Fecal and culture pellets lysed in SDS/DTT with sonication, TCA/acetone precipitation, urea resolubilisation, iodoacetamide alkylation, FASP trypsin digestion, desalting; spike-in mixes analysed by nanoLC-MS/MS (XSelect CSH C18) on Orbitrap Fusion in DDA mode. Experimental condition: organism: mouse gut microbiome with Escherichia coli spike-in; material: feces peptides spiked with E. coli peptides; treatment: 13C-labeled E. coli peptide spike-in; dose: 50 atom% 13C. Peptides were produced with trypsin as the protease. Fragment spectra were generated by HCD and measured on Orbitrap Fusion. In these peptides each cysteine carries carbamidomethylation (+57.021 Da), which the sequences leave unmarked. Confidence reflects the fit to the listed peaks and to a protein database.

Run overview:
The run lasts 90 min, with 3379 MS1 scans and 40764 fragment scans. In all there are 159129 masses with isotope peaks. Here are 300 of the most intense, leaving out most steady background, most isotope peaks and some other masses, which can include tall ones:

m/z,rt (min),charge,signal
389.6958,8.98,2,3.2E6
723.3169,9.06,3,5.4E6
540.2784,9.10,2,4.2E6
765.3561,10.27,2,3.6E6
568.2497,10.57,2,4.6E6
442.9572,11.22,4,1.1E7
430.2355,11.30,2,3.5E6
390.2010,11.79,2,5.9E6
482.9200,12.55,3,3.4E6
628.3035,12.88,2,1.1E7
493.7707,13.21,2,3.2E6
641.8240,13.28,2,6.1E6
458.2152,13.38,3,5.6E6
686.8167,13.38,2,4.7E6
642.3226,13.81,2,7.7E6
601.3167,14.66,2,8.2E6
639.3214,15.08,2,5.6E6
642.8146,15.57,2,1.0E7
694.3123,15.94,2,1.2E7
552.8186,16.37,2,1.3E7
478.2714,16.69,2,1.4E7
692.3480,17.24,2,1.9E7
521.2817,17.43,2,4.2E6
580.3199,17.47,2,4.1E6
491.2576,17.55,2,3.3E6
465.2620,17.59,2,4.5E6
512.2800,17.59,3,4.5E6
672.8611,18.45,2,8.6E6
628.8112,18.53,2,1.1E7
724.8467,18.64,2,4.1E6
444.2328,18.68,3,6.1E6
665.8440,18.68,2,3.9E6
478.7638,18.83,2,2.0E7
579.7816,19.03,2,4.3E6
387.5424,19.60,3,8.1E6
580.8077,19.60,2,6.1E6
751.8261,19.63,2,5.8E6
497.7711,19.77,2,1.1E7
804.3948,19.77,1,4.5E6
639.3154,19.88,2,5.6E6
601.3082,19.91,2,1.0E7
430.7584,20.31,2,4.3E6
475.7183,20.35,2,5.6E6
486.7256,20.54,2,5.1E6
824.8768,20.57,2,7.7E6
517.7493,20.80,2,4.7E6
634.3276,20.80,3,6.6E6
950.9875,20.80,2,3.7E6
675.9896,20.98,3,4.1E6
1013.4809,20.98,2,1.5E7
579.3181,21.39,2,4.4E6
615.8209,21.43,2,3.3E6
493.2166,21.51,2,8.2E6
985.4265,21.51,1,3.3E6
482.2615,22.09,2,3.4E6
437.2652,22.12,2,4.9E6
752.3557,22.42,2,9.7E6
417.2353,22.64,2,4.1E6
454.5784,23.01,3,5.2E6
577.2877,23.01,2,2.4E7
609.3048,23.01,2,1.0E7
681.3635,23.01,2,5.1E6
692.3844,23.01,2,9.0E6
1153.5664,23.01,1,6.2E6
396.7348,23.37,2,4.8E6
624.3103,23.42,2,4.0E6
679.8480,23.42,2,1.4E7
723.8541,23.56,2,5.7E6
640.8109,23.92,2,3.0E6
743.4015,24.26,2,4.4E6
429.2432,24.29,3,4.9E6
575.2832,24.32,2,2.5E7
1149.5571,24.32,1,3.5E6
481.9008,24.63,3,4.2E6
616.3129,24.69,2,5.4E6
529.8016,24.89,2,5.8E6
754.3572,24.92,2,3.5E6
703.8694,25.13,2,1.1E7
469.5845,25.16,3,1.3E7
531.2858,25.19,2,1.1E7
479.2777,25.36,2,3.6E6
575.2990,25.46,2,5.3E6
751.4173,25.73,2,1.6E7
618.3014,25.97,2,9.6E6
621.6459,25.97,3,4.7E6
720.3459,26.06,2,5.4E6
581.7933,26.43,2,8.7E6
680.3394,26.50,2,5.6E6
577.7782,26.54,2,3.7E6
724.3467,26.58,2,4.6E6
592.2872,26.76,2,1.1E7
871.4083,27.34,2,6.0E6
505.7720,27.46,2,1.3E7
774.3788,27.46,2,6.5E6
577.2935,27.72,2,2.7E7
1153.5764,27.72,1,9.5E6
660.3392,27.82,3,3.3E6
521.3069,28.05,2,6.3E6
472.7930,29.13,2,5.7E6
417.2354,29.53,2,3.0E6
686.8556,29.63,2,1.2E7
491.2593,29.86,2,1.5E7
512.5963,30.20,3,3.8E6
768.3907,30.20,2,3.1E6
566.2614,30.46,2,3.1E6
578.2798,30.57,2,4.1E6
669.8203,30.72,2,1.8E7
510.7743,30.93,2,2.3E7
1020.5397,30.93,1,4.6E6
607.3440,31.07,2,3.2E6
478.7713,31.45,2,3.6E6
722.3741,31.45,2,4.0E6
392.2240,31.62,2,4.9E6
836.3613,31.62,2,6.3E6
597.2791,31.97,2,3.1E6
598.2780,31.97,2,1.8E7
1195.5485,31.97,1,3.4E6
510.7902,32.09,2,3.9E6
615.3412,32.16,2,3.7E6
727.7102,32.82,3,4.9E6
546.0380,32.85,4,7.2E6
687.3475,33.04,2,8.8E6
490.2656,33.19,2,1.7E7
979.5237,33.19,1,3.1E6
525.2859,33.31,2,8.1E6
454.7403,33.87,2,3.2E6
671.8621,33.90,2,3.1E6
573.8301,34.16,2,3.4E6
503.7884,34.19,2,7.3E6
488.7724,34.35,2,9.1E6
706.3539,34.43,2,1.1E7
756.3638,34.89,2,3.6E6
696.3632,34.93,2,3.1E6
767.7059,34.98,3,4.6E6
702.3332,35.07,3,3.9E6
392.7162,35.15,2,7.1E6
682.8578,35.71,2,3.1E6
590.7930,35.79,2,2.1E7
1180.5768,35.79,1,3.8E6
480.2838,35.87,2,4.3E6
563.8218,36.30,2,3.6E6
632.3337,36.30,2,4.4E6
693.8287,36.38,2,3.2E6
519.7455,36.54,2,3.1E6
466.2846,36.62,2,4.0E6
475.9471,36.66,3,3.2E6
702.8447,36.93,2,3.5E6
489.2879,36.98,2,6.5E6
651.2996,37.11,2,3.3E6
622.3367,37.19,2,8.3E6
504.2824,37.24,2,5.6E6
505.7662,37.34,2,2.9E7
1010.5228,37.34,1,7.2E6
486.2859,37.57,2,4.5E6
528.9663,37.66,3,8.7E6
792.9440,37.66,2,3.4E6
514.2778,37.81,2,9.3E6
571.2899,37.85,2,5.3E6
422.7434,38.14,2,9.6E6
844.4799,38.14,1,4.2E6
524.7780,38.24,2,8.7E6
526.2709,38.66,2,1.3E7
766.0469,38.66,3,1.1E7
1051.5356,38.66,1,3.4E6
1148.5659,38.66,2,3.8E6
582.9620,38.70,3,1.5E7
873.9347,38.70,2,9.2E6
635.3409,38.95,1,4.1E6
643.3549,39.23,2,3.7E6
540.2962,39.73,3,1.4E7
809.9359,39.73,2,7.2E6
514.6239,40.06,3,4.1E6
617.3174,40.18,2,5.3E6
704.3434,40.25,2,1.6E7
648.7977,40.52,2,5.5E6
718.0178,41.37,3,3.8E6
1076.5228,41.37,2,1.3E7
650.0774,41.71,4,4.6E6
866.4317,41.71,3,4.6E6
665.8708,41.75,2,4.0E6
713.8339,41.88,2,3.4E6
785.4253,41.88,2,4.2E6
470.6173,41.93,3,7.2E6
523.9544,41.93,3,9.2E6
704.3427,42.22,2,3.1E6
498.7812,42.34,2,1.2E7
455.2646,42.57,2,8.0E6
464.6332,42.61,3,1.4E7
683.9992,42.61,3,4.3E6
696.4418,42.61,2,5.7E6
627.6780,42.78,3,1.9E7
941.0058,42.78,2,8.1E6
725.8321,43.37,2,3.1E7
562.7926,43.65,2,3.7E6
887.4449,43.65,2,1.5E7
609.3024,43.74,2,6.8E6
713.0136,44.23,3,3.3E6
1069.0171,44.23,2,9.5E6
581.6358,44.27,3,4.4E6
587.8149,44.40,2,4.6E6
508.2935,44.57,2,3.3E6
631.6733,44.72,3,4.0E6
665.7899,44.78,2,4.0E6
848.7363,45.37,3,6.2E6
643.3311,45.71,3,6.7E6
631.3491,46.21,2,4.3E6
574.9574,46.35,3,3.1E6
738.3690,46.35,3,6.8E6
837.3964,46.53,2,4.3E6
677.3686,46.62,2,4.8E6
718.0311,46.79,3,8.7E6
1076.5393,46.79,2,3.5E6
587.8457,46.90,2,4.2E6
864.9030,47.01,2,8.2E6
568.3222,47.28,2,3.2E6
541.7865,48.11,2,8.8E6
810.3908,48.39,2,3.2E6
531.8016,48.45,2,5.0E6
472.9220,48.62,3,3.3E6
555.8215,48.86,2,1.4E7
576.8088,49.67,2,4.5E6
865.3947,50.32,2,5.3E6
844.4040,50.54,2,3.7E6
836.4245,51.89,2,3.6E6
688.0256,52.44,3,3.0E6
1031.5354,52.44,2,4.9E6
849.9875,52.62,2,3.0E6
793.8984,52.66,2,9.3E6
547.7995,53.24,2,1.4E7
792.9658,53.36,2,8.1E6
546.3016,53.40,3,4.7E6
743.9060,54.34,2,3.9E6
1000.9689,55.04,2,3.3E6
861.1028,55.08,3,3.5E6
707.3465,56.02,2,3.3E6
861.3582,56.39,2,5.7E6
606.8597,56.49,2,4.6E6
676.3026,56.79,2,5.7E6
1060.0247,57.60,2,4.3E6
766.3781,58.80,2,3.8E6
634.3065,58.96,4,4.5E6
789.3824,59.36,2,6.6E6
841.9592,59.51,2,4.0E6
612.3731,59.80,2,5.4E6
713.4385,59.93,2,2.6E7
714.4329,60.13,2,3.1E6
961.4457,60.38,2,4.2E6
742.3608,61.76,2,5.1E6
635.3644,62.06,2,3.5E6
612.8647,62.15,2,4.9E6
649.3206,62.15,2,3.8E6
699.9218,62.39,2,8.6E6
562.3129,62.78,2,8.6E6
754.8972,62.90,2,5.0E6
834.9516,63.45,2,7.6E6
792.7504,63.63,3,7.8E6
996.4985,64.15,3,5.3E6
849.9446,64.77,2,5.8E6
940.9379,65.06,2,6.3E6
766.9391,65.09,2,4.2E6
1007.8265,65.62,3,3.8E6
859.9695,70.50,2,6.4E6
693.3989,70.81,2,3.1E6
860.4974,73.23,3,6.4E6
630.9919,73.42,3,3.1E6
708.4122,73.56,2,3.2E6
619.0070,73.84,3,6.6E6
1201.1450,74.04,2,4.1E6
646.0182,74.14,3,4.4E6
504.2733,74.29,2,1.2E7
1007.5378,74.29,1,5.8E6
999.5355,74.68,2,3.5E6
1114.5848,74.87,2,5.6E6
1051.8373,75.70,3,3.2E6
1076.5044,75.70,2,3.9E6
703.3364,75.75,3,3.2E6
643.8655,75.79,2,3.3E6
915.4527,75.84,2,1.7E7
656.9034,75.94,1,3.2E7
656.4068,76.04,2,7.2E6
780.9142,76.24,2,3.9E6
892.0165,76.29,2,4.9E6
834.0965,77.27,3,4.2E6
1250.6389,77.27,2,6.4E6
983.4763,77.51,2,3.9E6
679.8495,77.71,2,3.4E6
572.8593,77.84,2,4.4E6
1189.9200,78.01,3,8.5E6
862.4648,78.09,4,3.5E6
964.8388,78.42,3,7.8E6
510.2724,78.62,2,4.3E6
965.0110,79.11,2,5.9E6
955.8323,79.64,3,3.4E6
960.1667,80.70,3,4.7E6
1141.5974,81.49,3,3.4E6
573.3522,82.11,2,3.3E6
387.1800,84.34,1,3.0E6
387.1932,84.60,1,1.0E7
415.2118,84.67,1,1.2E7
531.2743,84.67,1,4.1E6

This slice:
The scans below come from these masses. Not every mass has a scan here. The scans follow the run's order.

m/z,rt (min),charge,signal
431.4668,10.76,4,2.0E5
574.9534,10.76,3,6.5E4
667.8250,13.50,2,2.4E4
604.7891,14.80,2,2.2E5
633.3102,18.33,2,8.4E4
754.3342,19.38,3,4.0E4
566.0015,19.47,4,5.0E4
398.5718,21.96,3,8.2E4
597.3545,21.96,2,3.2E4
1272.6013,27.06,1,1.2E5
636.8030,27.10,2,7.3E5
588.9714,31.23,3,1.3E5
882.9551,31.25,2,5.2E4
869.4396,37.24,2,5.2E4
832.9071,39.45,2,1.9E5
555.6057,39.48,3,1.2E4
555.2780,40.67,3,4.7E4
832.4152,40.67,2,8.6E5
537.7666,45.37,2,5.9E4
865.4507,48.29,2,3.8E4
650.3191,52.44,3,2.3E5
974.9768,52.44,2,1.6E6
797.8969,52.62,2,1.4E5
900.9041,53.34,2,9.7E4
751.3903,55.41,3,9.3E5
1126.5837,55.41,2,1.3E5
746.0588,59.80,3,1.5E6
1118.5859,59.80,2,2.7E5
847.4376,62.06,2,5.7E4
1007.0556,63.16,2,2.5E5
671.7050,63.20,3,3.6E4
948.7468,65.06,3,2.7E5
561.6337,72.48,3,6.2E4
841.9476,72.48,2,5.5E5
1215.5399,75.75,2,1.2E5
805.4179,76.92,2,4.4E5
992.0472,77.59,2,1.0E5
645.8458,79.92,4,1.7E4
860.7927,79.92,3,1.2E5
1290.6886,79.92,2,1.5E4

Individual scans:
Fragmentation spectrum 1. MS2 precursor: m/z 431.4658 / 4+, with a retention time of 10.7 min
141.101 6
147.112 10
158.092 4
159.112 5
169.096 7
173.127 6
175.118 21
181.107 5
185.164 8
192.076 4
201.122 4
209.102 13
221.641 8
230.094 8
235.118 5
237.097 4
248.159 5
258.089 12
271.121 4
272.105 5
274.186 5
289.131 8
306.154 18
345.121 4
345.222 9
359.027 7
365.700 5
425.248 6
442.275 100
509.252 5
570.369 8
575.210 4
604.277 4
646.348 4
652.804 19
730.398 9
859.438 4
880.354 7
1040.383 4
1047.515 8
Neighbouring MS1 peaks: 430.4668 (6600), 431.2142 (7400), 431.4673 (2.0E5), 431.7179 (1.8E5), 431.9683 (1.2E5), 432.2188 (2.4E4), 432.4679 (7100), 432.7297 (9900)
Top hit: LPAHPCSTECKPAVR
Assignment confidence: confident
Annotated peaks: internal-PA-CO at 141.101, y1-NH3 at 158.092, internal-PA at 169.096, y1 at 175.118, internal-AH-CO at 181.107, internal-AH at 209.102, y4 2+ at 221.641, internal-PC-CO at 230.094, internal-HP at 235.118, internal-PC at 258.089, y2 at 274.186, internal-CK at 289.131, internal-PAH at 306.154, internal-PCS at 345.121, y3 at 345.222, y6 2+ at 365.700, y4-NH3 at 425.248, y4 at 442.275, y5 at 570.369, internal-PCSTE at 575.210, y10 2+ at 604.277, y11 2+ at 652.804, y6 at 730.398, y7 at 859.438, y9 at 1047.515

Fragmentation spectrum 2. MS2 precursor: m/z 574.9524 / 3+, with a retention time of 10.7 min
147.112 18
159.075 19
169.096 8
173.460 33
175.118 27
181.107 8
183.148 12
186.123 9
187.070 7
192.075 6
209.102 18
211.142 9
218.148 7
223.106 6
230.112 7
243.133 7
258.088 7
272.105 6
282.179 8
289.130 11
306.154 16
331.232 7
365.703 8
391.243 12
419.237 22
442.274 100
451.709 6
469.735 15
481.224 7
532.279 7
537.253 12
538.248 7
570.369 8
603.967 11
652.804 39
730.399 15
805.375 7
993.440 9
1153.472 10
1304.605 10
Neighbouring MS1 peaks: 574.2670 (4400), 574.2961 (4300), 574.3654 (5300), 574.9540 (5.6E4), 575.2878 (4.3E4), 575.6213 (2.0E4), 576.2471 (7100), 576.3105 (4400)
Same neutral mass as scan 1, at another charge and at about the same time. Recurring here: that scan's y1, y4, y5, y6, y6 2+ and y11 2+.
Top hit: LPAHPCSTECKPAVR
Assignment confidence: confident
Annotated peaks: internal-PA at 169.096, y1 at 175.118, internal-AH-CO at 181.107, a2 at 183.148, internal-AH at 209.102, b2 at 211.142, internal-PC at 258.088, b3 at 282.179, internal-CK at 289.130, internal-PAH at 306.154, y6 2+ at 365.703, a4 at 391.243, b4 at 419.237, y4 at 442.274, y12 3+ at 481.224, y14 3+ at 537.253, y5 at 570.369, y11 2+ at 652.804, y6 at 730.399, y14 2+ at 805.375, b9 at 993.440, b10 at 1153.472, y11 at 1304.605

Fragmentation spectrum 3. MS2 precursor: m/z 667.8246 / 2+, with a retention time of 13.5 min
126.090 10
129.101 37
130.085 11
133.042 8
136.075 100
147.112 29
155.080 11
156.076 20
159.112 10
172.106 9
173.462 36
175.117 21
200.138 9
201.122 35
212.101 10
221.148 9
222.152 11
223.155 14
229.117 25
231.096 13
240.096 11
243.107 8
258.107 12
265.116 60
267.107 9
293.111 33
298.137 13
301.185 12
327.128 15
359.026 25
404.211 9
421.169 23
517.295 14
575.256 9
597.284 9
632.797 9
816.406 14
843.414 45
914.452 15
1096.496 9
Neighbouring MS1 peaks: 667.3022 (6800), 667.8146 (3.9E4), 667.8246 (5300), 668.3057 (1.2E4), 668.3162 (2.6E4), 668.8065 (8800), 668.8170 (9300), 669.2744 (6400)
Top hit: unassigned

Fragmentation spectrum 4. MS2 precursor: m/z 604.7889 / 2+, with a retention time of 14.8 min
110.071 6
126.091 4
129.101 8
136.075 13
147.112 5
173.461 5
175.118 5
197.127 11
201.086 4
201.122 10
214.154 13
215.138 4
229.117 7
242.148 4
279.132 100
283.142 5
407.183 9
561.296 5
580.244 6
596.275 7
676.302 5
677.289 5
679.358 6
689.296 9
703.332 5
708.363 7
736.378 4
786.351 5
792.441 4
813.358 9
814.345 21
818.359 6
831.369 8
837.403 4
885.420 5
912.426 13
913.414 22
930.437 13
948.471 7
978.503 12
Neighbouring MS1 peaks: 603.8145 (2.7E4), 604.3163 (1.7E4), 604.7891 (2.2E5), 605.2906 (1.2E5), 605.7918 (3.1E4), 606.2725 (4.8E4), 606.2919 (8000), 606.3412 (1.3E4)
Top hit: QLEEGHHVPY
Assignment confidence: possible
Annotated peaks: imm H at 110.071, imm Y at 136.075, internal-VP at 197.127, a2 at 214.154, b2 at 242.148, y2 at 279.132, b7-H2O 2+ at 407.183, p-NH3 2+ at 596.275, b6-H2O at 676.302, b6-NH3 at 677.289, b7-H2O at 813.358, b7-NH3 at 814.345, b7 at 831.369, b8-H2O at 912.426, b8-NH3 at 913.414, b8 at 930.437

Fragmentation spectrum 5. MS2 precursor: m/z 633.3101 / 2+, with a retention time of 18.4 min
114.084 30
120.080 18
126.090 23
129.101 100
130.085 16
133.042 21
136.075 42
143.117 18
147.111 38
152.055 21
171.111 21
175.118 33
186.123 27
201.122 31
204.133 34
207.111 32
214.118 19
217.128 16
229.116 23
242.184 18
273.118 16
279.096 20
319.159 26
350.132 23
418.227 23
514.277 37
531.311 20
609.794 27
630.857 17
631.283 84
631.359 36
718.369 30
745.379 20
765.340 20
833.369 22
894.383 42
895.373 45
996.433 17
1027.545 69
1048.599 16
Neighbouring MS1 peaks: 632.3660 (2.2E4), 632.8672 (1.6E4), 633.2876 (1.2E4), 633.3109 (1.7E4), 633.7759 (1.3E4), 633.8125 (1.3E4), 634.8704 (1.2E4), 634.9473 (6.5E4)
Top hit: GVIYGEATNDAR
Assignment confidence: probable
Annotated peaks: a2 at 129.101, imm Y at 136.075, y1 at 175.118, a3 at 242.184, y8 at 833.369, y9 at 996.433

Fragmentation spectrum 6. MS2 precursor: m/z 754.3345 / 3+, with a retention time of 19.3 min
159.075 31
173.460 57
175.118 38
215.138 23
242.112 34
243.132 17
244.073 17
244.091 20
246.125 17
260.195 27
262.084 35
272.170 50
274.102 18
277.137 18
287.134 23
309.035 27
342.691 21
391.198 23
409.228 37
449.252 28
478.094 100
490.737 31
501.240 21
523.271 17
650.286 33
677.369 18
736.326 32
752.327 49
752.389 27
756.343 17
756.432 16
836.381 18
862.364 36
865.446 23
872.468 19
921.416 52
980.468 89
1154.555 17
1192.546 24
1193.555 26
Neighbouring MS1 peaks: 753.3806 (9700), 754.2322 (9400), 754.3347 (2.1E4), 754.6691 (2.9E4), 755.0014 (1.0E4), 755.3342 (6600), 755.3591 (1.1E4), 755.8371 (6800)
Top hit: ASTCPDVSHNPDPCSLNPHR
Assignment confidence: probable
Annotated peaks: b2 at 159.075, y1 at 175.118, b3-H2O at 242.112, y3 at 409.228, y8 2+ at 490.737, y4 at 523.271, internal-PDVSHN at 650.286, y16 2+ at 921.416, y8 at 980.468, y10 at 1192.546, y10 iso1 at 1193.555

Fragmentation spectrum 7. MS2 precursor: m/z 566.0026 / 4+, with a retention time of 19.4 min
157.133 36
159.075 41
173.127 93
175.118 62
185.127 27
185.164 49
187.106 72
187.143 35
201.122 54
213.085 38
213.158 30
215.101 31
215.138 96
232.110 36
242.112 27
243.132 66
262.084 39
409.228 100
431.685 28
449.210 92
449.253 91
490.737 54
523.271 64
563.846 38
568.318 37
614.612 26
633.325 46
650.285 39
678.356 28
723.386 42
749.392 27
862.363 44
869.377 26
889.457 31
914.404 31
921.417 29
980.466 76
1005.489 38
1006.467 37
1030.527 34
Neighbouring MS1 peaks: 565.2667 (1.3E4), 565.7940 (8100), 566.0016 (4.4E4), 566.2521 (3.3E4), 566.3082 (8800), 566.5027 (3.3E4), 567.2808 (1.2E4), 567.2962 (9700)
Same neutral mass as scan 6, at another charge and at about the same time. Shared peaks include that scan's b2, y1, y3, y4, y8, y8 2+ and y16 2+.
Top hit: ASTCPDVSHNPDPCSLNPHR
Assignment confidence: probable
Annotated peaks: b2 at 159.075, y1 at 175.118, b3-H2O at 242.112, y3 at 409.228, y8 2+ at 490.737, y4 at 523.271, y16 3+ at 614.612, internal-PDVSHN at 650.285, y6 at 723.386, y16 2+ at 921.417, y8 at 980.466

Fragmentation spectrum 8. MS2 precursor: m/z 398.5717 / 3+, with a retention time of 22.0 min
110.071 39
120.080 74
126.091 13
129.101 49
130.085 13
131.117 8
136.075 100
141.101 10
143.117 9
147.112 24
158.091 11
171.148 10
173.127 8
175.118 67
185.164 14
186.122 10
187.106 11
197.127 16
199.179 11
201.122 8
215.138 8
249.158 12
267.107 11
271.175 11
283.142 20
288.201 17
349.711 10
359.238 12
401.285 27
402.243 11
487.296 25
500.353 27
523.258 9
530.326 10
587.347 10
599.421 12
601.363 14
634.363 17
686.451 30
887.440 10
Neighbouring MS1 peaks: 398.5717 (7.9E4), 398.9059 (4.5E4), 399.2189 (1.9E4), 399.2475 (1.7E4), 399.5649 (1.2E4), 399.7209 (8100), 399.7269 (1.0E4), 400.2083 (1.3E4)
Top hit: LQEHSVVLIR
Assignment confidence: confident
Annotated peaks: imm H at 110.071, y1-NH3 at 158.091, y1 at 175.118, y2-NH3 at 271.175, y2 at 288.201, y3 at 401.285, y4 at 500.353, y5 at 599.421, y6 at 686.451

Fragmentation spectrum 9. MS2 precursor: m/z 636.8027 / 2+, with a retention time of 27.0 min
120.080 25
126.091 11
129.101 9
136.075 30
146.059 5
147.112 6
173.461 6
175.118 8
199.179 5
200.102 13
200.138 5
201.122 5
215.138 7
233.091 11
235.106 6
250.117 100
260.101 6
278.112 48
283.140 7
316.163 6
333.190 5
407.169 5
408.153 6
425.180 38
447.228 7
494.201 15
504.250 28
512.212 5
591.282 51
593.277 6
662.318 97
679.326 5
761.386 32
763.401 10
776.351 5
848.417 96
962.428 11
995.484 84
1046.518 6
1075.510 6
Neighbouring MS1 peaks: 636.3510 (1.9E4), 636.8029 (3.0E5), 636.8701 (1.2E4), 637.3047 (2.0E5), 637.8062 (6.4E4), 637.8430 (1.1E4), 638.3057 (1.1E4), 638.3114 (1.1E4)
Top hit: NYFSVASGGGTGR
Assignment confidence: confident
Annotated peaks: imm F at 120.080, imm Y at 136.075, y1 at 175.118, internal-FS at 235.106, a2 at 250.117, b2-H2O at 260.101, b2 at 278.112, y3-NH3 at 316.163, y3 at 333.190, b3-H2O at 407.169, b3-NH3 at 408.153, b3 at 425.180, y5 at 447.228, b4-H2O at 494.201, y6 at 504.250, b4 at 512.212, y7 at 591.282, y8 at 662.318, y9 at 761.386, y10 at 848.417, y11 at 995.484

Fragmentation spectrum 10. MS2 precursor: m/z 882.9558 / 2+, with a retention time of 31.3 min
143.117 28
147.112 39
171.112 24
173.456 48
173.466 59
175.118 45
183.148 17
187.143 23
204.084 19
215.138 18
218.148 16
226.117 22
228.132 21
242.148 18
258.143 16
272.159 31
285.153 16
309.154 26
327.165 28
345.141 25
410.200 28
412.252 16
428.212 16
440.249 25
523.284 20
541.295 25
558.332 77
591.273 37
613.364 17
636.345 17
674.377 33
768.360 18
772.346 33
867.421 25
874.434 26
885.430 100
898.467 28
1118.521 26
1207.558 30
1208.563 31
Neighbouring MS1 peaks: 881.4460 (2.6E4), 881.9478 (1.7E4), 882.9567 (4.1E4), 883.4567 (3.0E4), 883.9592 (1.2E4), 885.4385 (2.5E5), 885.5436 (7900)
Top hit: NLGPDRDVPAGDIGVGGR
Assignment confidence: probable
Annotated peaks: y1 at 175.118, internal-PAG at 226.117, b2 at 228.132, b3 at 285.153, y6 at 558.332, b7 at 768.360, b8 at 867.421, p-NH3 2+ at 874.434, y10 at 898.467, b12 at 1207.558, b12 iso1 at 1208.563

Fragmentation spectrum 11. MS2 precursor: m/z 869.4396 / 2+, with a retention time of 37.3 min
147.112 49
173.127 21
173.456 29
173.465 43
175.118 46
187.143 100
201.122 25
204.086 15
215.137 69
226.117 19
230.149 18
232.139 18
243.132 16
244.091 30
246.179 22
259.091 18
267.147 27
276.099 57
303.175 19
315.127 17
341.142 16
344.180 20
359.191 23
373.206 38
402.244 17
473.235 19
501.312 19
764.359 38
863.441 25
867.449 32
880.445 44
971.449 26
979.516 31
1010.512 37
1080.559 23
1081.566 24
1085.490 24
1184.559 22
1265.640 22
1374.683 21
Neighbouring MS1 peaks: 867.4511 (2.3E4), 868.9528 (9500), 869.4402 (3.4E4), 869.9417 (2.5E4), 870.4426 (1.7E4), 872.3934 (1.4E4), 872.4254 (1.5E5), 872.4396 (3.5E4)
Top hit: TLEEGQTVTYDVVQR
Assignment confidence: confident
Annotated peaks: y1 at 175.118, a2 at 187.143, b2 at 215.137, y2 at 303.175, internal-EGQ at 315.127, b3 at 344.180, y3 at 402.244, y4 at 501.312, y7 at 880.445, y8 at 979.516, y9 at 1080.559, y9 iso1 at 1081.566, y11 at 1265.640

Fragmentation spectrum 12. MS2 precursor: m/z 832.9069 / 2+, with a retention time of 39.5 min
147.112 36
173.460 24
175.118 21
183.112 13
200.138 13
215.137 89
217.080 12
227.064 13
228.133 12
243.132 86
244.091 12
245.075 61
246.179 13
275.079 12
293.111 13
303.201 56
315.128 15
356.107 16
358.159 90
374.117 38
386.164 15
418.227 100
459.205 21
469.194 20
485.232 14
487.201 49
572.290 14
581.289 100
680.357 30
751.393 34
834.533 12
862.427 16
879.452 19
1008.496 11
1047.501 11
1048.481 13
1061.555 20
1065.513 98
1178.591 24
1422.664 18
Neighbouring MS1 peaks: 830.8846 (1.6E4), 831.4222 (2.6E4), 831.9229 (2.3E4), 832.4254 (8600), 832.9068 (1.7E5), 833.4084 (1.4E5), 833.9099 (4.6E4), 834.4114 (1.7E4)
Top hit: IEDELGEQAVYN[Deamidated]GVK
Assignment confidence: confident
Annotated peaks: y1 at 147.112, a2 at 215.137, internal-ED-CO at 217.080, internal-ED-H2O at 227.064, b2 at 243.132, internal-ED at 245.075, y2 at 246.179, y3 at 303.201, internal-GEQ at 315.128, internal-EDE-H2O at 356.107, b3 at 358.159, internal-EDE at 374.117, internal-GEQA at 386.164, y4 at 418.227, a4 at 459.205, b4-H2O at 469.194, b4 at 487.201, y5 at 581.289, y6 at 680.357, y7 at 751.393, y8-NH3 at 862.427, y8 at 879.452, y9 at 1008.496, y10-H2O at 1047.501, y10-NH3 at 1048.481, y10 at 1065.513, y11 at 1178.591, y13 at 1422.664

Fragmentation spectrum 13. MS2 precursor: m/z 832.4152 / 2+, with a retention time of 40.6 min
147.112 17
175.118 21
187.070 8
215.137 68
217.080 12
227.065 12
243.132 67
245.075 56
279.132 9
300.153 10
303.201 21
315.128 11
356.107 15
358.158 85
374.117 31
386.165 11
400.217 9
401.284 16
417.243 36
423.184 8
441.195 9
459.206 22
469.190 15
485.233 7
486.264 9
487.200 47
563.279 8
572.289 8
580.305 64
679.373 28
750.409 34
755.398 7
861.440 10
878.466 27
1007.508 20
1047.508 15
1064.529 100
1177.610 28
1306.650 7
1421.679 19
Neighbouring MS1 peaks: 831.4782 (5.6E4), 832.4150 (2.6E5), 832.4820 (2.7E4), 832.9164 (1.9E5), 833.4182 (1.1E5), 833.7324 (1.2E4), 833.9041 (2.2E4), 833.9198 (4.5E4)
Relative to scan 12, the neutral mass is about 0.98 Da lighter. Shared peaks include that scan's b2, b3, b4, y1 and y3. Moved by the same mass: that scan's y4 to 417.243, y5 to 580.305, y6 to 679.373, y7 to 750.409, y8 to 878.466.
Top hit: IEDELGEQAVYNGVK
Assignment confidence: confident
Annotated peaks: y1 at 147.112, internal-GE at 187.070, a2 at 215.137, internal-ED-CO at 217.080, internal-ED-H2O at 227.065, b2 at 243.132, internal-ED at 245.075, internal-ELG at 300.153, y3 at 303.201, internal-GEQ at 315.128, internal-EDE-H2O at 356.107, b3 at 358.158, internal-EDE at 374.117, internal-GEQA at 386.165, y4-NH3 at 400.217, y4 at 417.243, a4 at 459.206, b4-H2O at 469.190, b4 at 487.200, y5-NH3 at 563.279, y5 at 580.305, y6 at 679.373, y7 at 750.409, y8-NH3 at 861.440, y8 at 878.466, y9 at 1007.508, y10-NH3 at 1047.508, y10 at 1064.529, y11 at 1177.610, y12 at 1306.650, y13 at 1421.679

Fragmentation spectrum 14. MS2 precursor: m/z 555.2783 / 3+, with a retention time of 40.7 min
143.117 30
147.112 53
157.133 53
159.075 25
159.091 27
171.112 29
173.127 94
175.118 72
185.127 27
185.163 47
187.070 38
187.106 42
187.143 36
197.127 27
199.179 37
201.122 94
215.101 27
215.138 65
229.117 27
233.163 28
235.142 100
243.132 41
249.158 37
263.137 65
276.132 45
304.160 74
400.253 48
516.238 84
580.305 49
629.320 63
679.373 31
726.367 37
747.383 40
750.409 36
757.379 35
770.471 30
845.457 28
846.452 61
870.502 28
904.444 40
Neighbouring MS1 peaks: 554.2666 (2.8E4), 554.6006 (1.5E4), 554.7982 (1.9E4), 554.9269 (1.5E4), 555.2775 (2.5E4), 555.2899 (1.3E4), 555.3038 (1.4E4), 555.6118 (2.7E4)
Same neutral mass as scan 13, in a different charge state and at about the same time. The peaks in common include scan 13's b2, y1, y5, y6 and y7.
Top hit: IEDELGEQAVYNGVK
Assignment confidence: probable
Annotated peaks: y1 at 147.112, a2 at 215.138, b2 at 243.132, y5 at 580.305, y6 at 679.373, y7 at 750.409

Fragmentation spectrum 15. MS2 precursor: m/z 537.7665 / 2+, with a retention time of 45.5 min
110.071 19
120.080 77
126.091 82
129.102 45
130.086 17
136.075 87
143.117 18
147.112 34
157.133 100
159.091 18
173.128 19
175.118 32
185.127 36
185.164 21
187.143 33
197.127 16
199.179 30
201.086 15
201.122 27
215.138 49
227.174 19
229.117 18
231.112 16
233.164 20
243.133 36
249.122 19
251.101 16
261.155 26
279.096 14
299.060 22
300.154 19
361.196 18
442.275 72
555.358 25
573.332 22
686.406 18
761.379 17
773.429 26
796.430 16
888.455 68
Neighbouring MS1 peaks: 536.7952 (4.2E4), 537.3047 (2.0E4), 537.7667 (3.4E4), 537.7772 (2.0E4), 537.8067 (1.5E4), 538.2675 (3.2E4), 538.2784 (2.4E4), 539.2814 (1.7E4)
Top hit: YDFQFINK
Assignment confidence: probable
Annotated peaks: imm F at 120.080, y1-H2O at 129.102, y1-NH3 at 130.086, imm Y at 136.075, y1 at 147.112, a2 at 251.101, y2 at 261.155, b2 at 279.096, y6 at 796.430

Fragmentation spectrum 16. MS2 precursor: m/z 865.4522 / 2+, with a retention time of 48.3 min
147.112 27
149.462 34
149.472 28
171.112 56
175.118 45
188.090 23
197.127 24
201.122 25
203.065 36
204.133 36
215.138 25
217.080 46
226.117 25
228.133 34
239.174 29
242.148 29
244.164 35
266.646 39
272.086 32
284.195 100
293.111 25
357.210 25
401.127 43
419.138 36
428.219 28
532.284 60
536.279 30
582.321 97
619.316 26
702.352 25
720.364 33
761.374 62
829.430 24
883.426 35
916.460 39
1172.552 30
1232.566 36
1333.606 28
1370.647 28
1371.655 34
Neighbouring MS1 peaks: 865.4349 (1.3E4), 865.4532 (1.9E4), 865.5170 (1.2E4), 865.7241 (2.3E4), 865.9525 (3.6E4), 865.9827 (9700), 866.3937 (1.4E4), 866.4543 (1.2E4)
Top hit: IGILTSGGDSPGMNAAIR
Assignment confidence: probable
Annotated peaks: b2 at 171.112, y1 at 175.118, b3 at 284.195, y8 at 829.430, y9 at 916.460, y13 at 1232.566, y14 at 1333.606, b15 at 1371.655

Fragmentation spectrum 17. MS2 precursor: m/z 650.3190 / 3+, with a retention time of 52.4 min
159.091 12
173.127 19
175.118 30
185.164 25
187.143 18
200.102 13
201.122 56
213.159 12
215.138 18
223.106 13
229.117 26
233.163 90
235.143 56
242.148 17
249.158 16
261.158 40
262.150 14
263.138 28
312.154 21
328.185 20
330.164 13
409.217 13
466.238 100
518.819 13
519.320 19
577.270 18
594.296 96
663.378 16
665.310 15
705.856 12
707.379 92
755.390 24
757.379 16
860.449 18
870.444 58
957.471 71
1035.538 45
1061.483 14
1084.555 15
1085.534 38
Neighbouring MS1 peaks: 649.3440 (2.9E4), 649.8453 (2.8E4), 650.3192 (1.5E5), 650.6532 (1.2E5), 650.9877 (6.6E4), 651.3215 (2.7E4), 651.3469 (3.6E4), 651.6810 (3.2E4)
Top hit: FLSSTEAQQSYLQGFSR
Assignment confidence: confident
Annotated peaks: internal-LS-CO at 173.127, y1 at 175.118, internal-AQ at 200.102, internal-LS at 201.122, a2 at 233.163, internal-LQ at 242.148, b2 at 261.158, y2 at 262.150, y3 at 409.217, y4 at 466.238, y5-NH3 at 577.270, y5 at 594.296, b6 at 665.310, y6 at 707.379, y7 at 870.444, y8 at 957.471, b10-H2O at 1061.483, y9 at 1085.534

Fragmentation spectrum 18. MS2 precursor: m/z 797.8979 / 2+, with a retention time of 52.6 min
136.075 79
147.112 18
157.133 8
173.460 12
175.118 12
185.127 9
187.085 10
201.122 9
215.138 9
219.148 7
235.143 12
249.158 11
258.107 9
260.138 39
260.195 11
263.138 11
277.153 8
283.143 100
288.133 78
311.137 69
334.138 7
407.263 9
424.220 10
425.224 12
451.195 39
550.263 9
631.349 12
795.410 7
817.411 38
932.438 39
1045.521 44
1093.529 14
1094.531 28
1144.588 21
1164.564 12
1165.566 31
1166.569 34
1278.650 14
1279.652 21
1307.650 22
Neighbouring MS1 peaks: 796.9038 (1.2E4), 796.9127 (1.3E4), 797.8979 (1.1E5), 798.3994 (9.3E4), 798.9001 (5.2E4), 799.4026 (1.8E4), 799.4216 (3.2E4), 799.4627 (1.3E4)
Top hit: TWYVIDGEGQTLGR
Assignment confidence: confident
Annotated peaks: imm Y at 136.075, y1 at 175.118, internal-TL at 215.138, internal-YV-CO at 235.143, a2 at 260.138, internal-YV at 263.138, b2 at 288.133, b3 at 451.195, b4 at 550.263, y6 at 631.349, y8 at 817.411, y9 at 932.438, y10 at 1045.521, y11 at 1144.588, y12 at 1307.650

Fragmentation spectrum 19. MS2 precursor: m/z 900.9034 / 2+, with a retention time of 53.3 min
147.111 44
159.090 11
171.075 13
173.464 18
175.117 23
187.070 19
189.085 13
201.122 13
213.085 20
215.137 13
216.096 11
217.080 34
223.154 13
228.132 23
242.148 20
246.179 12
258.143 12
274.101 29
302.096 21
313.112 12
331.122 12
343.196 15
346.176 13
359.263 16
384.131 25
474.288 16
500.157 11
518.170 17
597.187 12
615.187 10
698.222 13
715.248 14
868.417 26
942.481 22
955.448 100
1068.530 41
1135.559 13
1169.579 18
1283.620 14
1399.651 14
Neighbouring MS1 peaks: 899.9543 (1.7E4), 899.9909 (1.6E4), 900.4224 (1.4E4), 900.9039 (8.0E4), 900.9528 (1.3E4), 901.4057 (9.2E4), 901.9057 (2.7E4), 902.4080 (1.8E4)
Top hit: TDGEDNTISSCFDLVK
Assignment confidence: confident
Annotated peaks: y1 at 147.111, internal-GE at 187.070, a2 at 189.085, internal-IS at 201.122, internal-TI at 215.137, internal-NT at 216.096, b2 at 217.080, y2 at 246.179, b3 at 274.101, internal-DGE at 302.096, internal-DNT-H2O at 313.112, internal-DNT at 331.122, y3 at 359.263, y4 at 474.288, b5-H2O at 500.157, b5 at 518.170, b6-NH3 at 615.187, b7-H2O at 715.248, y7 at 868.417, y8 at 955.448, y9 at 1068.530, y10 at 1169.579, y11 at 1283.620

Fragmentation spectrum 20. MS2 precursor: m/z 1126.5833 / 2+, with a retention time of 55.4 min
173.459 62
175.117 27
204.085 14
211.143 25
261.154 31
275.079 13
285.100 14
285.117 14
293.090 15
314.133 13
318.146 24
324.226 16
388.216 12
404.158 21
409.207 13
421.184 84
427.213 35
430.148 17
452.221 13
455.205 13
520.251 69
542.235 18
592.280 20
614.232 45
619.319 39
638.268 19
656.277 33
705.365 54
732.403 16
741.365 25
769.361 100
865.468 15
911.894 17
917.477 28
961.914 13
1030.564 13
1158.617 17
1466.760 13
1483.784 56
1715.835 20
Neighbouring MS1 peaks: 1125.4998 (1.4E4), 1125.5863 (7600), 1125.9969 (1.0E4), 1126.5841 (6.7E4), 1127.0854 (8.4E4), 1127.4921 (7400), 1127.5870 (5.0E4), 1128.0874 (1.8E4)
Top hit: AVM[Oxidation]HSNIPLDQLGQIVVCNK
Assignment confidence: confident
Annotated peaks: internal-IP at 211.143, y2 at 261.154, internal-CN at 275.079, internal-M[Oxidation]H at 285.100, b3 at 318.146, internal-IPL at 324.226, y3-NH3 at 404.158, y3 at 421.184, a4 at 427.213, internal-HSNI at 452.221, b4 at 455.205, y4 at 520.251, b5 at 542.235, b6-CH4SO at 592.280, y5 at 619.319, b6-H2O at 638.268, b6 at 656.277, b7-CH4SO at 705.365, y6 at 732.403, a7 at 741.365, b7 at 769.361, y8 at 917.477, y9 at 1030.564, y10 at 1158.617, y13-NH3 at 1466.760, y13 at 1483.784

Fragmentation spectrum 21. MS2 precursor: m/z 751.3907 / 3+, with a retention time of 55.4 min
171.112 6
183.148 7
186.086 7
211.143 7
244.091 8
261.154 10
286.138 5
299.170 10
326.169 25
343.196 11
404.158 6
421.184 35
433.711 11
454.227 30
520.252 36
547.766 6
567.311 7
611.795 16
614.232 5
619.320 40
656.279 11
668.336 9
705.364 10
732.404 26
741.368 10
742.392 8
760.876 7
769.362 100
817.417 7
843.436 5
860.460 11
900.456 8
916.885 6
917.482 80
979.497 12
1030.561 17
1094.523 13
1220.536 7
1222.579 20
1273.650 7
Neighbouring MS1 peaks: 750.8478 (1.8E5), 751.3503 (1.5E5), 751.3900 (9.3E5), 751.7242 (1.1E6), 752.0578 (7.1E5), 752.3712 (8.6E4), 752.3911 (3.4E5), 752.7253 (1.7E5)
The same neutral mass as scan 20, in a different charge state and at about the same time. Shared peaks include that scan's b7, y2, y3, y4, y5, y6, y8 and y9.
Top hit: AVM[Oxidation]HSNIPLDQLGQIVVCNK
Assignment confidence: confident
Annotated peaks: b2 at 171.112, internal-IP-CO at 183.148, internal-GQ at 186.086, internal-IP at 211.143, internal-DQ at 244.091, y2 at 261.154, internal-QLG at 299.170, internal-PLD at 326.169, y3-NH3 at 404.158, y3 at 421.184, b8 2+ at 433.711, internal-PLDQ at 454.227, y4 at 520.252, b10 2+ at 547.766, internal-PLDQL at 567.311, b11 2+ at 611.795, y5 at 619.320, b6 at 656.279, b12 2+ at 668.336, b7-CH4SO at 705.364, y6 at 732.404, a7 at 741.368, y13 2+ at 742.392, b14 2+ at 760.876, b7 at 769.362, b15 2+ at 817.417, y7-NH3 at 843.436, y7 at 860.460, y8-NH3 at 900.456, y8 at 917.482, b9 at 979.497, y9 at 1030.561, b10 at 1094.523, b11 at 1222.579, y11 at 1273.650

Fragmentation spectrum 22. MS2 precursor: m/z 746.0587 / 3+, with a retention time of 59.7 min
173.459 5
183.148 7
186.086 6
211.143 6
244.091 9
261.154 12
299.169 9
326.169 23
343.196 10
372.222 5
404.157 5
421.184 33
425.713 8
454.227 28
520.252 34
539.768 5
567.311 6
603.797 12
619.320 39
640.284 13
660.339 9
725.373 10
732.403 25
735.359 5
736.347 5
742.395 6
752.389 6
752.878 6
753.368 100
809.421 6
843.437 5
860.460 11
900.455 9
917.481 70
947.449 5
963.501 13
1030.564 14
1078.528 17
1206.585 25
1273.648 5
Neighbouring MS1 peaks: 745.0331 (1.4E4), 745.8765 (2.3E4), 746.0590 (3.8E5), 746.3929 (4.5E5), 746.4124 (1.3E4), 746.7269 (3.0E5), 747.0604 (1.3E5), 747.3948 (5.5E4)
Against scan 21, the neutral mass is about 16.00 Da lighter. Recurring here: scan 21's y4, y5, y6, y7, y8, y9, y11 and y13 2+. Shifted by that mass, divided by the ion's charge: that scan's b6 to 640.284, b7 to 753.368, b8 2+ to 425.713, b9 to 963.501, b10 to 1078.528.
Top hit: AVMHSNIPLDQLGQIVVCNK
Assignment confidence: confident
Annotated peaks: internal-IP-CO at 183.148, internal-GQ at 186.086, internal-IP at 211.143, internal-DQ at 244.091, y2 at 261.154, internal-QLG at 299.169, internal-PLD at 326.169, y3-NH3 at 404.157, y3 at 421.184, b8 2+ at 425.713, internal-PLDQ at 454.227, y4 at 520.252, b10 2+ at 539.768, internal-PLDQL at 567.311, b11 2+ at 603.797, y5 at 619.320, b6 at 640.284, b12 2+ at 660.339, a7 at 725.373, y6 at 732.403, b7-H2O at 735.359, b7-NH3 at 736.347, y13 2+ at 742.395, b14 2+ at 752.878, b7 at 753.368, b15 2+ at 809.421, y7-NH3 at 843.437, y7 at 860.460, y8-NH3 at 900.455, y8 at 917.481, b9 at 963.501, y9 at 1030.564, b10 at 1078.528, b11 at 1206.585, y11 at 1273.648

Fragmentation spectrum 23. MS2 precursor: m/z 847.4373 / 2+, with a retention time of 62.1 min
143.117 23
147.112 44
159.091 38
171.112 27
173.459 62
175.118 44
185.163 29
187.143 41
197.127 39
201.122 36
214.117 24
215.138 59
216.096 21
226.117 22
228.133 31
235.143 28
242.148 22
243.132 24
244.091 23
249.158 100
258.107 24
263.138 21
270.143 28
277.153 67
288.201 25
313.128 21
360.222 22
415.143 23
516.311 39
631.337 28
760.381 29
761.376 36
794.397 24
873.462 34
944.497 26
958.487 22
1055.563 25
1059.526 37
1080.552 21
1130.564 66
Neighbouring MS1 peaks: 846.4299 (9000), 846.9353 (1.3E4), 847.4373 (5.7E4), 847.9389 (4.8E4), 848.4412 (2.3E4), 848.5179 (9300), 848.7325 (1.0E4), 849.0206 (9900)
Top hit: YLTSVADAIEDGVNVK
Assignment confidence: confident
Annotated peaks: y1 at 147.112, a2 at 249.158, internal-ADA at 258.107, b2 at 277.153, y3 at 360.222, y5 at 516.311, y6 at 631.337, y7 at 760.381, y8 at 873.462, y9 at 944.497, y10 at 1059.526, y11 at 1130.564

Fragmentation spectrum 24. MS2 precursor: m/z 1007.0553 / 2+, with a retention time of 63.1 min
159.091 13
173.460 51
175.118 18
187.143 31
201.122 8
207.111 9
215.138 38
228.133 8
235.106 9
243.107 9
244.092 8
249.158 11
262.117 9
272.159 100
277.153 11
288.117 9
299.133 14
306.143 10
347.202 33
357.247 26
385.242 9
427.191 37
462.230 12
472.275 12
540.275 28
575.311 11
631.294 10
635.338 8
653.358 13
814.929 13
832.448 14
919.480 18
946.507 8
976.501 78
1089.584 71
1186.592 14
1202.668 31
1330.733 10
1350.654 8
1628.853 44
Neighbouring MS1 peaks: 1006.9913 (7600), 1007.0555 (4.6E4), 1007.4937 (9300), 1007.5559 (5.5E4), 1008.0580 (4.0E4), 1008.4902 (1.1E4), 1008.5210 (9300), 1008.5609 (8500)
Top hit: TLGLPSNQIIGSGTVLDTAR
Assignment confidence: confident
Annotated peaks: y1 at 175.118, a2 at 187.143, internal-TV at 201.122, b2 at 215.138, internal-NQ at 243.107, b3 at 272.159, internal-DTA at 288.117, internal-PSN at 299.133, y3 at 347.202, a4 at 357.247, b4 at 385.242, internal-PSNQ at 427.191, y4 at 462.230, internal-PSNQI at 540.275, y5 at 575.311, internal-PSNQII at 653.358, y16 2+ at 814.929, y8 at 832.448, y9 at 919.480, y10 at 976.501, y11 at 1089.584, y12 at 1202.668, y13 at 1330.733, y16 at 1628.853

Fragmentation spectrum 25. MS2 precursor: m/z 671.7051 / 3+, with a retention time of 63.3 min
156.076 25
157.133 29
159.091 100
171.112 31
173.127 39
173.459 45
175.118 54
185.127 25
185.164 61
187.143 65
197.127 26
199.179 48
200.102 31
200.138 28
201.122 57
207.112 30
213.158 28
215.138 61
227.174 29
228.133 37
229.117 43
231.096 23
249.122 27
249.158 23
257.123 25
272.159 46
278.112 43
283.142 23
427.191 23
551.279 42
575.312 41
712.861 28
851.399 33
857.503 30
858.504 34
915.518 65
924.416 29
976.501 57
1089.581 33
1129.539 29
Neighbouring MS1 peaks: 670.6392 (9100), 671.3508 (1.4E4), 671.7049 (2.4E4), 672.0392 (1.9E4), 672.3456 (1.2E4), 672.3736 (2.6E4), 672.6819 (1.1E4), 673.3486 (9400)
Same neutral mass as scan 24, in a different charge state and at about the same time. Shared peaks include scan 24's b2, b3, y1, y5, y10 and y11.
Top hit: TLGLPSNQIIGSGTVLDTAR
Assignment confidence: probable
Annotated peaks: y1 at 175.118, a2 at 187.143, b2-H2O at 197.127, b2 at 215.138, b3 at 272.159, internal-PSNQ at 427.191, y5 at 575.312, y10 at 976.501, y11 at 1089.581

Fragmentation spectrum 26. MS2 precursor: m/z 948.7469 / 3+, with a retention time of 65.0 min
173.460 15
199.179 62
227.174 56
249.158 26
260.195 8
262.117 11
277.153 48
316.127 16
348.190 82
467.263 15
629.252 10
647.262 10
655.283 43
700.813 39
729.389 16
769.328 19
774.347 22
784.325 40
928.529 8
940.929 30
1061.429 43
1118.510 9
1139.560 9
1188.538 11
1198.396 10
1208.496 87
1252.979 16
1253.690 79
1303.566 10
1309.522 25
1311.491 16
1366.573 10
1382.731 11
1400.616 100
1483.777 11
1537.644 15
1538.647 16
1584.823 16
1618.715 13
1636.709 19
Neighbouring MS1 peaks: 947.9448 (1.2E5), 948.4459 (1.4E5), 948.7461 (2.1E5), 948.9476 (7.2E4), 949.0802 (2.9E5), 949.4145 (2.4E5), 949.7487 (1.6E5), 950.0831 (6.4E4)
Top hit: LLIGDDEHGWDDNGVFNYEGGCYAK
Assignment confidence: probable
Annotated peaks: a2 at 199.179, b2 at 227.174, internal-FN at 262.117, y6 at 655.283, b14 2+ at 769.328, y7 at 784.325, y9 at 1061.429, b10-H2O at 1118.510, y10 at 1208.496, y22 2+ at 1252.979, y23 2+ at 1309.522, b12 at 1366.573, b14 at 1537.644, b14 iso1 at 1538.647, b15-H2O at 1618.715, b15 at 1636.709

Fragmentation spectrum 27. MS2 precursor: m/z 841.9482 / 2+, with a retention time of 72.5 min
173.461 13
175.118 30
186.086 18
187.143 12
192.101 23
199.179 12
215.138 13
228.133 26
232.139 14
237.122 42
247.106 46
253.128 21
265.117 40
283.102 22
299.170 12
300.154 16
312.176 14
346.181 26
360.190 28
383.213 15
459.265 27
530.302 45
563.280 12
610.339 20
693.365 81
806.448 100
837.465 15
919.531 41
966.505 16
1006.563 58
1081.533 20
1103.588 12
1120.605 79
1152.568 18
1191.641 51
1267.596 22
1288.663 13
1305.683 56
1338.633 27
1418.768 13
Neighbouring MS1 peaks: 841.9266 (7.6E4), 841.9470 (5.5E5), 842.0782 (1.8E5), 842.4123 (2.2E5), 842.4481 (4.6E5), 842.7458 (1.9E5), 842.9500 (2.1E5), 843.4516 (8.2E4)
Top hit: YTLNANSIIYALNGR
Assignment confidence: confident
Annotated peaks: y1 at 175.118, internal-NA at 186.086, internal-TL-CO at 187.143, internal-TL at 215.138, internal-LN at 228.133, y2 at 232.139, a2 at 237.122, b2-H2O at 247.106, b2 at 265.117, internal-LNA at 299.170, y3 at 346.181, b3-H2O at 360.190, y4 at 459.265, y5 at 530.302, b5 at 563.280, y6 at 693.365, y7 at 806.448, y8 at 919.531, y9 at 1006.563, y10-NH3 at 1103.588, y10 at 1120.605, y11 at 1191.641, y12-NH3 at 1288.663, y12 at 1305.683, y13 at 1418.768

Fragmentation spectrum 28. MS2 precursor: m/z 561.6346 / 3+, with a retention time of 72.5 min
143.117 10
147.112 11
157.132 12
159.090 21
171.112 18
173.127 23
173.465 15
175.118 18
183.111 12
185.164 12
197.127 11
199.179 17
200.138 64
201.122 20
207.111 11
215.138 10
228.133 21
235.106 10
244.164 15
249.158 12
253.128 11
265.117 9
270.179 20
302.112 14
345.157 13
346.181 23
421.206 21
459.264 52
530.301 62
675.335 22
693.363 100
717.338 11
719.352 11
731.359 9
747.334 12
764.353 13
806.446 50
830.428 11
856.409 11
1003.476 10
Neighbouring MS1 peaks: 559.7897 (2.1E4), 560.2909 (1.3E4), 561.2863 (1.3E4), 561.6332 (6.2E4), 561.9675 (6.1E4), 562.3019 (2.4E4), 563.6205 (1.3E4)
Same neutral mass as scan 27, in a different charge state and at about the same time. Recurring here: scan 27's b2, y1, y3, y4, y5, y6 and y7.
Top hit: YTLNANSIIYALNGR
Assignment confidence: confident
Annotated peaks: internal-SI-CO at 173.127, y1 at 175.118, internal-SI-H2O at 183.111, internal-TL-H2O at 197.127, internal-LN-CO at 200.138, internal-SI at 201.122, internal-YA-CO at 207.111, internal-TL at 215.138, internal-LN at 228.133, internal-YA at 235.106, b2 at 265.117, y3 at 346.181, y4 at 459.264, y5 at 530.301, y6 at 693.363, b7 at 764.353, y7 at 806.446

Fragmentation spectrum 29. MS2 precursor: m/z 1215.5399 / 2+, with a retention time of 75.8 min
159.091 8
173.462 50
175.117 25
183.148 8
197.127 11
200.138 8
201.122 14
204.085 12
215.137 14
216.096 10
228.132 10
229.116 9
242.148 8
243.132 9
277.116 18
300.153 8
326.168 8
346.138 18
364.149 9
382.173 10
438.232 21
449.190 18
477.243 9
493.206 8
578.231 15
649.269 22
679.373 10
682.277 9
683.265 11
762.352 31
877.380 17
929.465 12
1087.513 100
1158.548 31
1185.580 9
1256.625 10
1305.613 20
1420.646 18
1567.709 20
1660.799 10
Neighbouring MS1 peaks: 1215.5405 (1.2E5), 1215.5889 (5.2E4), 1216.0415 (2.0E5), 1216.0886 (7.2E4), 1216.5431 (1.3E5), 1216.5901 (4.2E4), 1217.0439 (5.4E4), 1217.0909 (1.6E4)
Top hit: ELNDNGGYFDFAPLDLAENCR
Assignment confidence: confident
Annotated peaks: y1 at 175.117, internal-LN-CO at 200.138, internal-LD-CO at 201.122, a2 at 215.137, internal-LN at 228.132, internal-LD at 229.116, b2 at 243.132, internal-DLA at 300.153, internal-PLD at 326.168, y3 at 449.190, y4 at 578.231, y5 at 649.269, b7-H2O at 682.277, b7-NH3 at 683.265, y6 at 762.352, y7 at 877.380, y9 at 1087.513, y10 at 1158.548, y11 at 1305.613, y12 at 1420.646, y13 at 1567.709
Looks chimeric with: FESFFLSSTQAQQSYLQGFSK [z=2] - b2 at 277.116, b3 at 364.149, y4 at 438.232, y6 at 679.373, y8 at 929.465, y10 at 1185.580, y11 at 1256.625

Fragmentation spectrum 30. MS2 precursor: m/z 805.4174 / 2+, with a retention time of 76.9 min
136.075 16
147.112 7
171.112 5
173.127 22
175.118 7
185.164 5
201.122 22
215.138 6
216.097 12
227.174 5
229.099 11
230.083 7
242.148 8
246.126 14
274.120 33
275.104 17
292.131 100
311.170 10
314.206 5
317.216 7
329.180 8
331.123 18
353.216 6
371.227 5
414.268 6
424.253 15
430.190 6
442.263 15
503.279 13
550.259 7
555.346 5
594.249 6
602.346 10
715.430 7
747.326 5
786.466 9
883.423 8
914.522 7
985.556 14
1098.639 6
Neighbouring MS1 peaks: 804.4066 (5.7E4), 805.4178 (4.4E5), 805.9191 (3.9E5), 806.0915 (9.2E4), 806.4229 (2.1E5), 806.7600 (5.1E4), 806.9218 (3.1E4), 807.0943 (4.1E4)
Top hit: SIIGAITNTNYGICL
Assignment confidence: probable
Annotated peaks: imm Y at 136.075, internal-IG at 171.112, a2 at 173.127, b2 at 201.122, internal-IT at 215.138, internal-TN at 216.097, internal-II at 227.174, internal-IGA at 242.148, y2-H2O at 274.120, y2 at 292.131, internal-ITN-H2O at 311.170, b3 at 314.206, internal-ITN at 329.180, b4-H2O at 353.216, b4 at 371.227, a5 at 414.268, b5-H2O at 424.253, b5 at 442.263, b6 at 555.346

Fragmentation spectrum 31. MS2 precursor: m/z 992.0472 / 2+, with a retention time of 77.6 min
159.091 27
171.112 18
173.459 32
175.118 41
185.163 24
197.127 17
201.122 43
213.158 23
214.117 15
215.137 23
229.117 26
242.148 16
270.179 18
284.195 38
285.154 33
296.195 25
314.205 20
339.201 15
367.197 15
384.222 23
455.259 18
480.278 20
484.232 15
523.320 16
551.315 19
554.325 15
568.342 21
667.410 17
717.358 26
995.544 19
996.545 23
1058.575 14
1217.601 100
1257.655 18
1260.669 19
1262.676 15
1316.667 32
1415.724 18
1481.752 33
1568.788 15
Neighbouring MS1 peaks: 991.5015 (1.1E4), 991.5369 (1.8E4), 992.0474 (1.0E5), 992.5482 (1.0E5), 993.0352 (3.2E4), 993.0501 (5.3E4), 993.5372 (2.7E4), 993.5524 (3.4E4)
Top hit: IGLVNAVVPAEELMATVEK
Assignment confidence: probable
Annotated peaks: b2 at 171.112, internal-GLV at 270.179, b3 at 284.195, internal-VNA at 285.154, internal-VVP at 296.195, internal-GLVN at 384.222, b5-NH3 at 480.278, b6-NH3 at 551.315, b6 at 568.342, b7 at 667.410, y11 at 1217.601, y12 at 1316.667, y13 at 1415.724

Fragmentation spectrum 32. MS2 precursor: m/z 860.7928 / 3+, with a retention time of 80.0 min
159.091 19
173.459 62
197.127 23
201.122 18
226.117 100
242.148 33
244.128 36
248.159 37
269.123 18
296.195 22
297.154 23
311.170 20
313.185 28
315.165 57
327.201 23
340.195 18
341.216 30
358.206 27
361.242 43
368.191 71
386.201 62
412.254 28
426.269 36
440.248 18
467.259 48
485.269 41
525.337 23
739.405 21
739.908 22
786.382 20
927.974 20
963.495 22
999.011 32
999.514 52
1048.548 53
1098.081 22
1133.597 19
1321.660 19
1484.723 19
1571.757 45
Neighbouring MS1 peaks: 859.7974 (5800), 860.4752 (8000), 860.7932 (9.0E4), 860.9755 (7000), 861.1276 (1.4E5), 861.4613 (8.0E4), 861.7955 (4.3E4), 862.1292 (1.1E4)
Top hit: GSVAAVVAAALVSYEEMDKNTILTK
Assignment confidence: confident
Annotated peaks: b3-H2O at 226.117, internal-VAA at 242.148, b3 at 244.128, y2 at 248.159, b4-H2O at 297.154, internal-VAAA at 313.185, b4 at 315.165, internal-AAAL at 327.201, internal-VAAV at 341.216, a5 at 358.206, y3 at 361.242, b5-H2O at 368.191, b5 at 386.201, b6-H2O at 467.259, b6 at 485.269, y13 2+ at 786.382, y16 2+ at 927.974, y17 2+ at 963.495, y18 2+ at 999.011, y18 2+ iso1 at 999.514, y19 2+ at 1048.548, y20 2+ at 1098.081, y21 2+ at 1133.597, y11 at 1321.660, y12 at 1484.723, y13 at 1571.757

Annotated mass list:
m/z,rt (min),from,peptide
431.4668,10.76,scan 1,LPAHPCSTECKPAVR
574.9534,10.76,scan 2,LPAHPCSTECKPAVR
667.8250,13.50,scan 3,unassigned
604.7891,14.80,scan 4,QLEEGHHVPY (uncertain)
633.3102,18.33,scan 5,GVIYGEATNDAR
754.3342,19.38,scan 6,ASTCPDVSHNPDPCSLNPHR
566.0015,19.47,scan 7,ASTCPDVSHNPDPCSLNPHR
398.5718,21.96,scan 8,LQEHSVVLIR
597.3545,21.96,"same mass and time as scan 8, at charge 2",LQEHSVVLIR
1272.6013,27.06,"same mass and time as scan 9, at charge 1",NYFSVASGGGTGR
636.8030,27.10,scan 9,NYFSVASGGGTGR
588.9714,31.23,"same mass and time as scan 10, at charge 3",NLGPDRDVPAGDIGVGGR
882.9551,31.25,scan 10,NLGPDRDVPAGDIGVGGR
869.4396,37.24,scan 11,TLEEGQTVTYDVVQR
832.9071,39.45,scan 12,IEDELGEQAVYN[Deamidated]GVK
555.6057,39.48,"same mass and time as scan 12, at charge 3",IEDELGEQAVYN[Deamidated]GVK
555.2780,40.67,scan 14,IEDELGEQAVYNGVK
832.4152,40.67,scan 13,IEDELGEQAVYNGVK
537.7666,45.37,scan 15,YDFQFINK
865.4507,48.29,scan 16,IGILTSGGDSPGMNAAIR
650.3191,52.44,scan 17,FLSSTEAQQSYLQGFSR
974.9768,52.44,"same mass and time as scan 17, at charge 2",FLSSTEAQQSYLQGFSR
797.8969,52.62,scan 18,TWYVIDGEGQTLGR
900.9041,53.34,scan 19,TDGEDNTISSCFDLVK
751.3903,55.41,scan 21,AVM[Oxidation]HSNIPLDQLGQIVVCNK
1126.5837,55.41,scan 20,AVM[Oxidation]HSNIPLDQLGQIVVCNK
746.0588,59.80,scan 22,AVMHSNIPLDQLGQIVVCNK
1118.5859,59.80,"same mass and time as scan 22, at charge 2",AVMHSNIPLDQLGQIVVCNK
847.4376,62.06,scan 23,YLTSVADAIEDGVNVK
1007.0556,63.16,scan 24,TLGLPSNQIIGSGTVLDTAR
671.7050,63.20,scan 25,TLGLPSNQIIGSGTVLDTAR
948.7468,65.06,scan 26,LLIGDDEHGWDDNGVFNYEGGCYAK
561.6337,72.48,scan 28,YTLNANSIIYALNGR
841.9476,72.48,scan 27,YTLNANSIIYALNGR
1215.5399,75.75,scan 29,ELNDNGGYFDFAPLDLAENCR
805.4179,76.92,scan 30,SIIGAITNTNYGICL
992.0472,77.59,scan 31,IGLVNAVVPAEELMATVEK
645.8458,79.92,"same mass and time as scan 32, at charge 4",GSVAAVVAAALVSYEEMDKNTILTK
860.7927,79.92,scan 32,GSVAAVVAAALVSYEEMDKNTILTK
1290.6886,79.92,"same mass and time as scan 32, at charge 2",GSVAAVVAAALVSYEEMDKNTILTK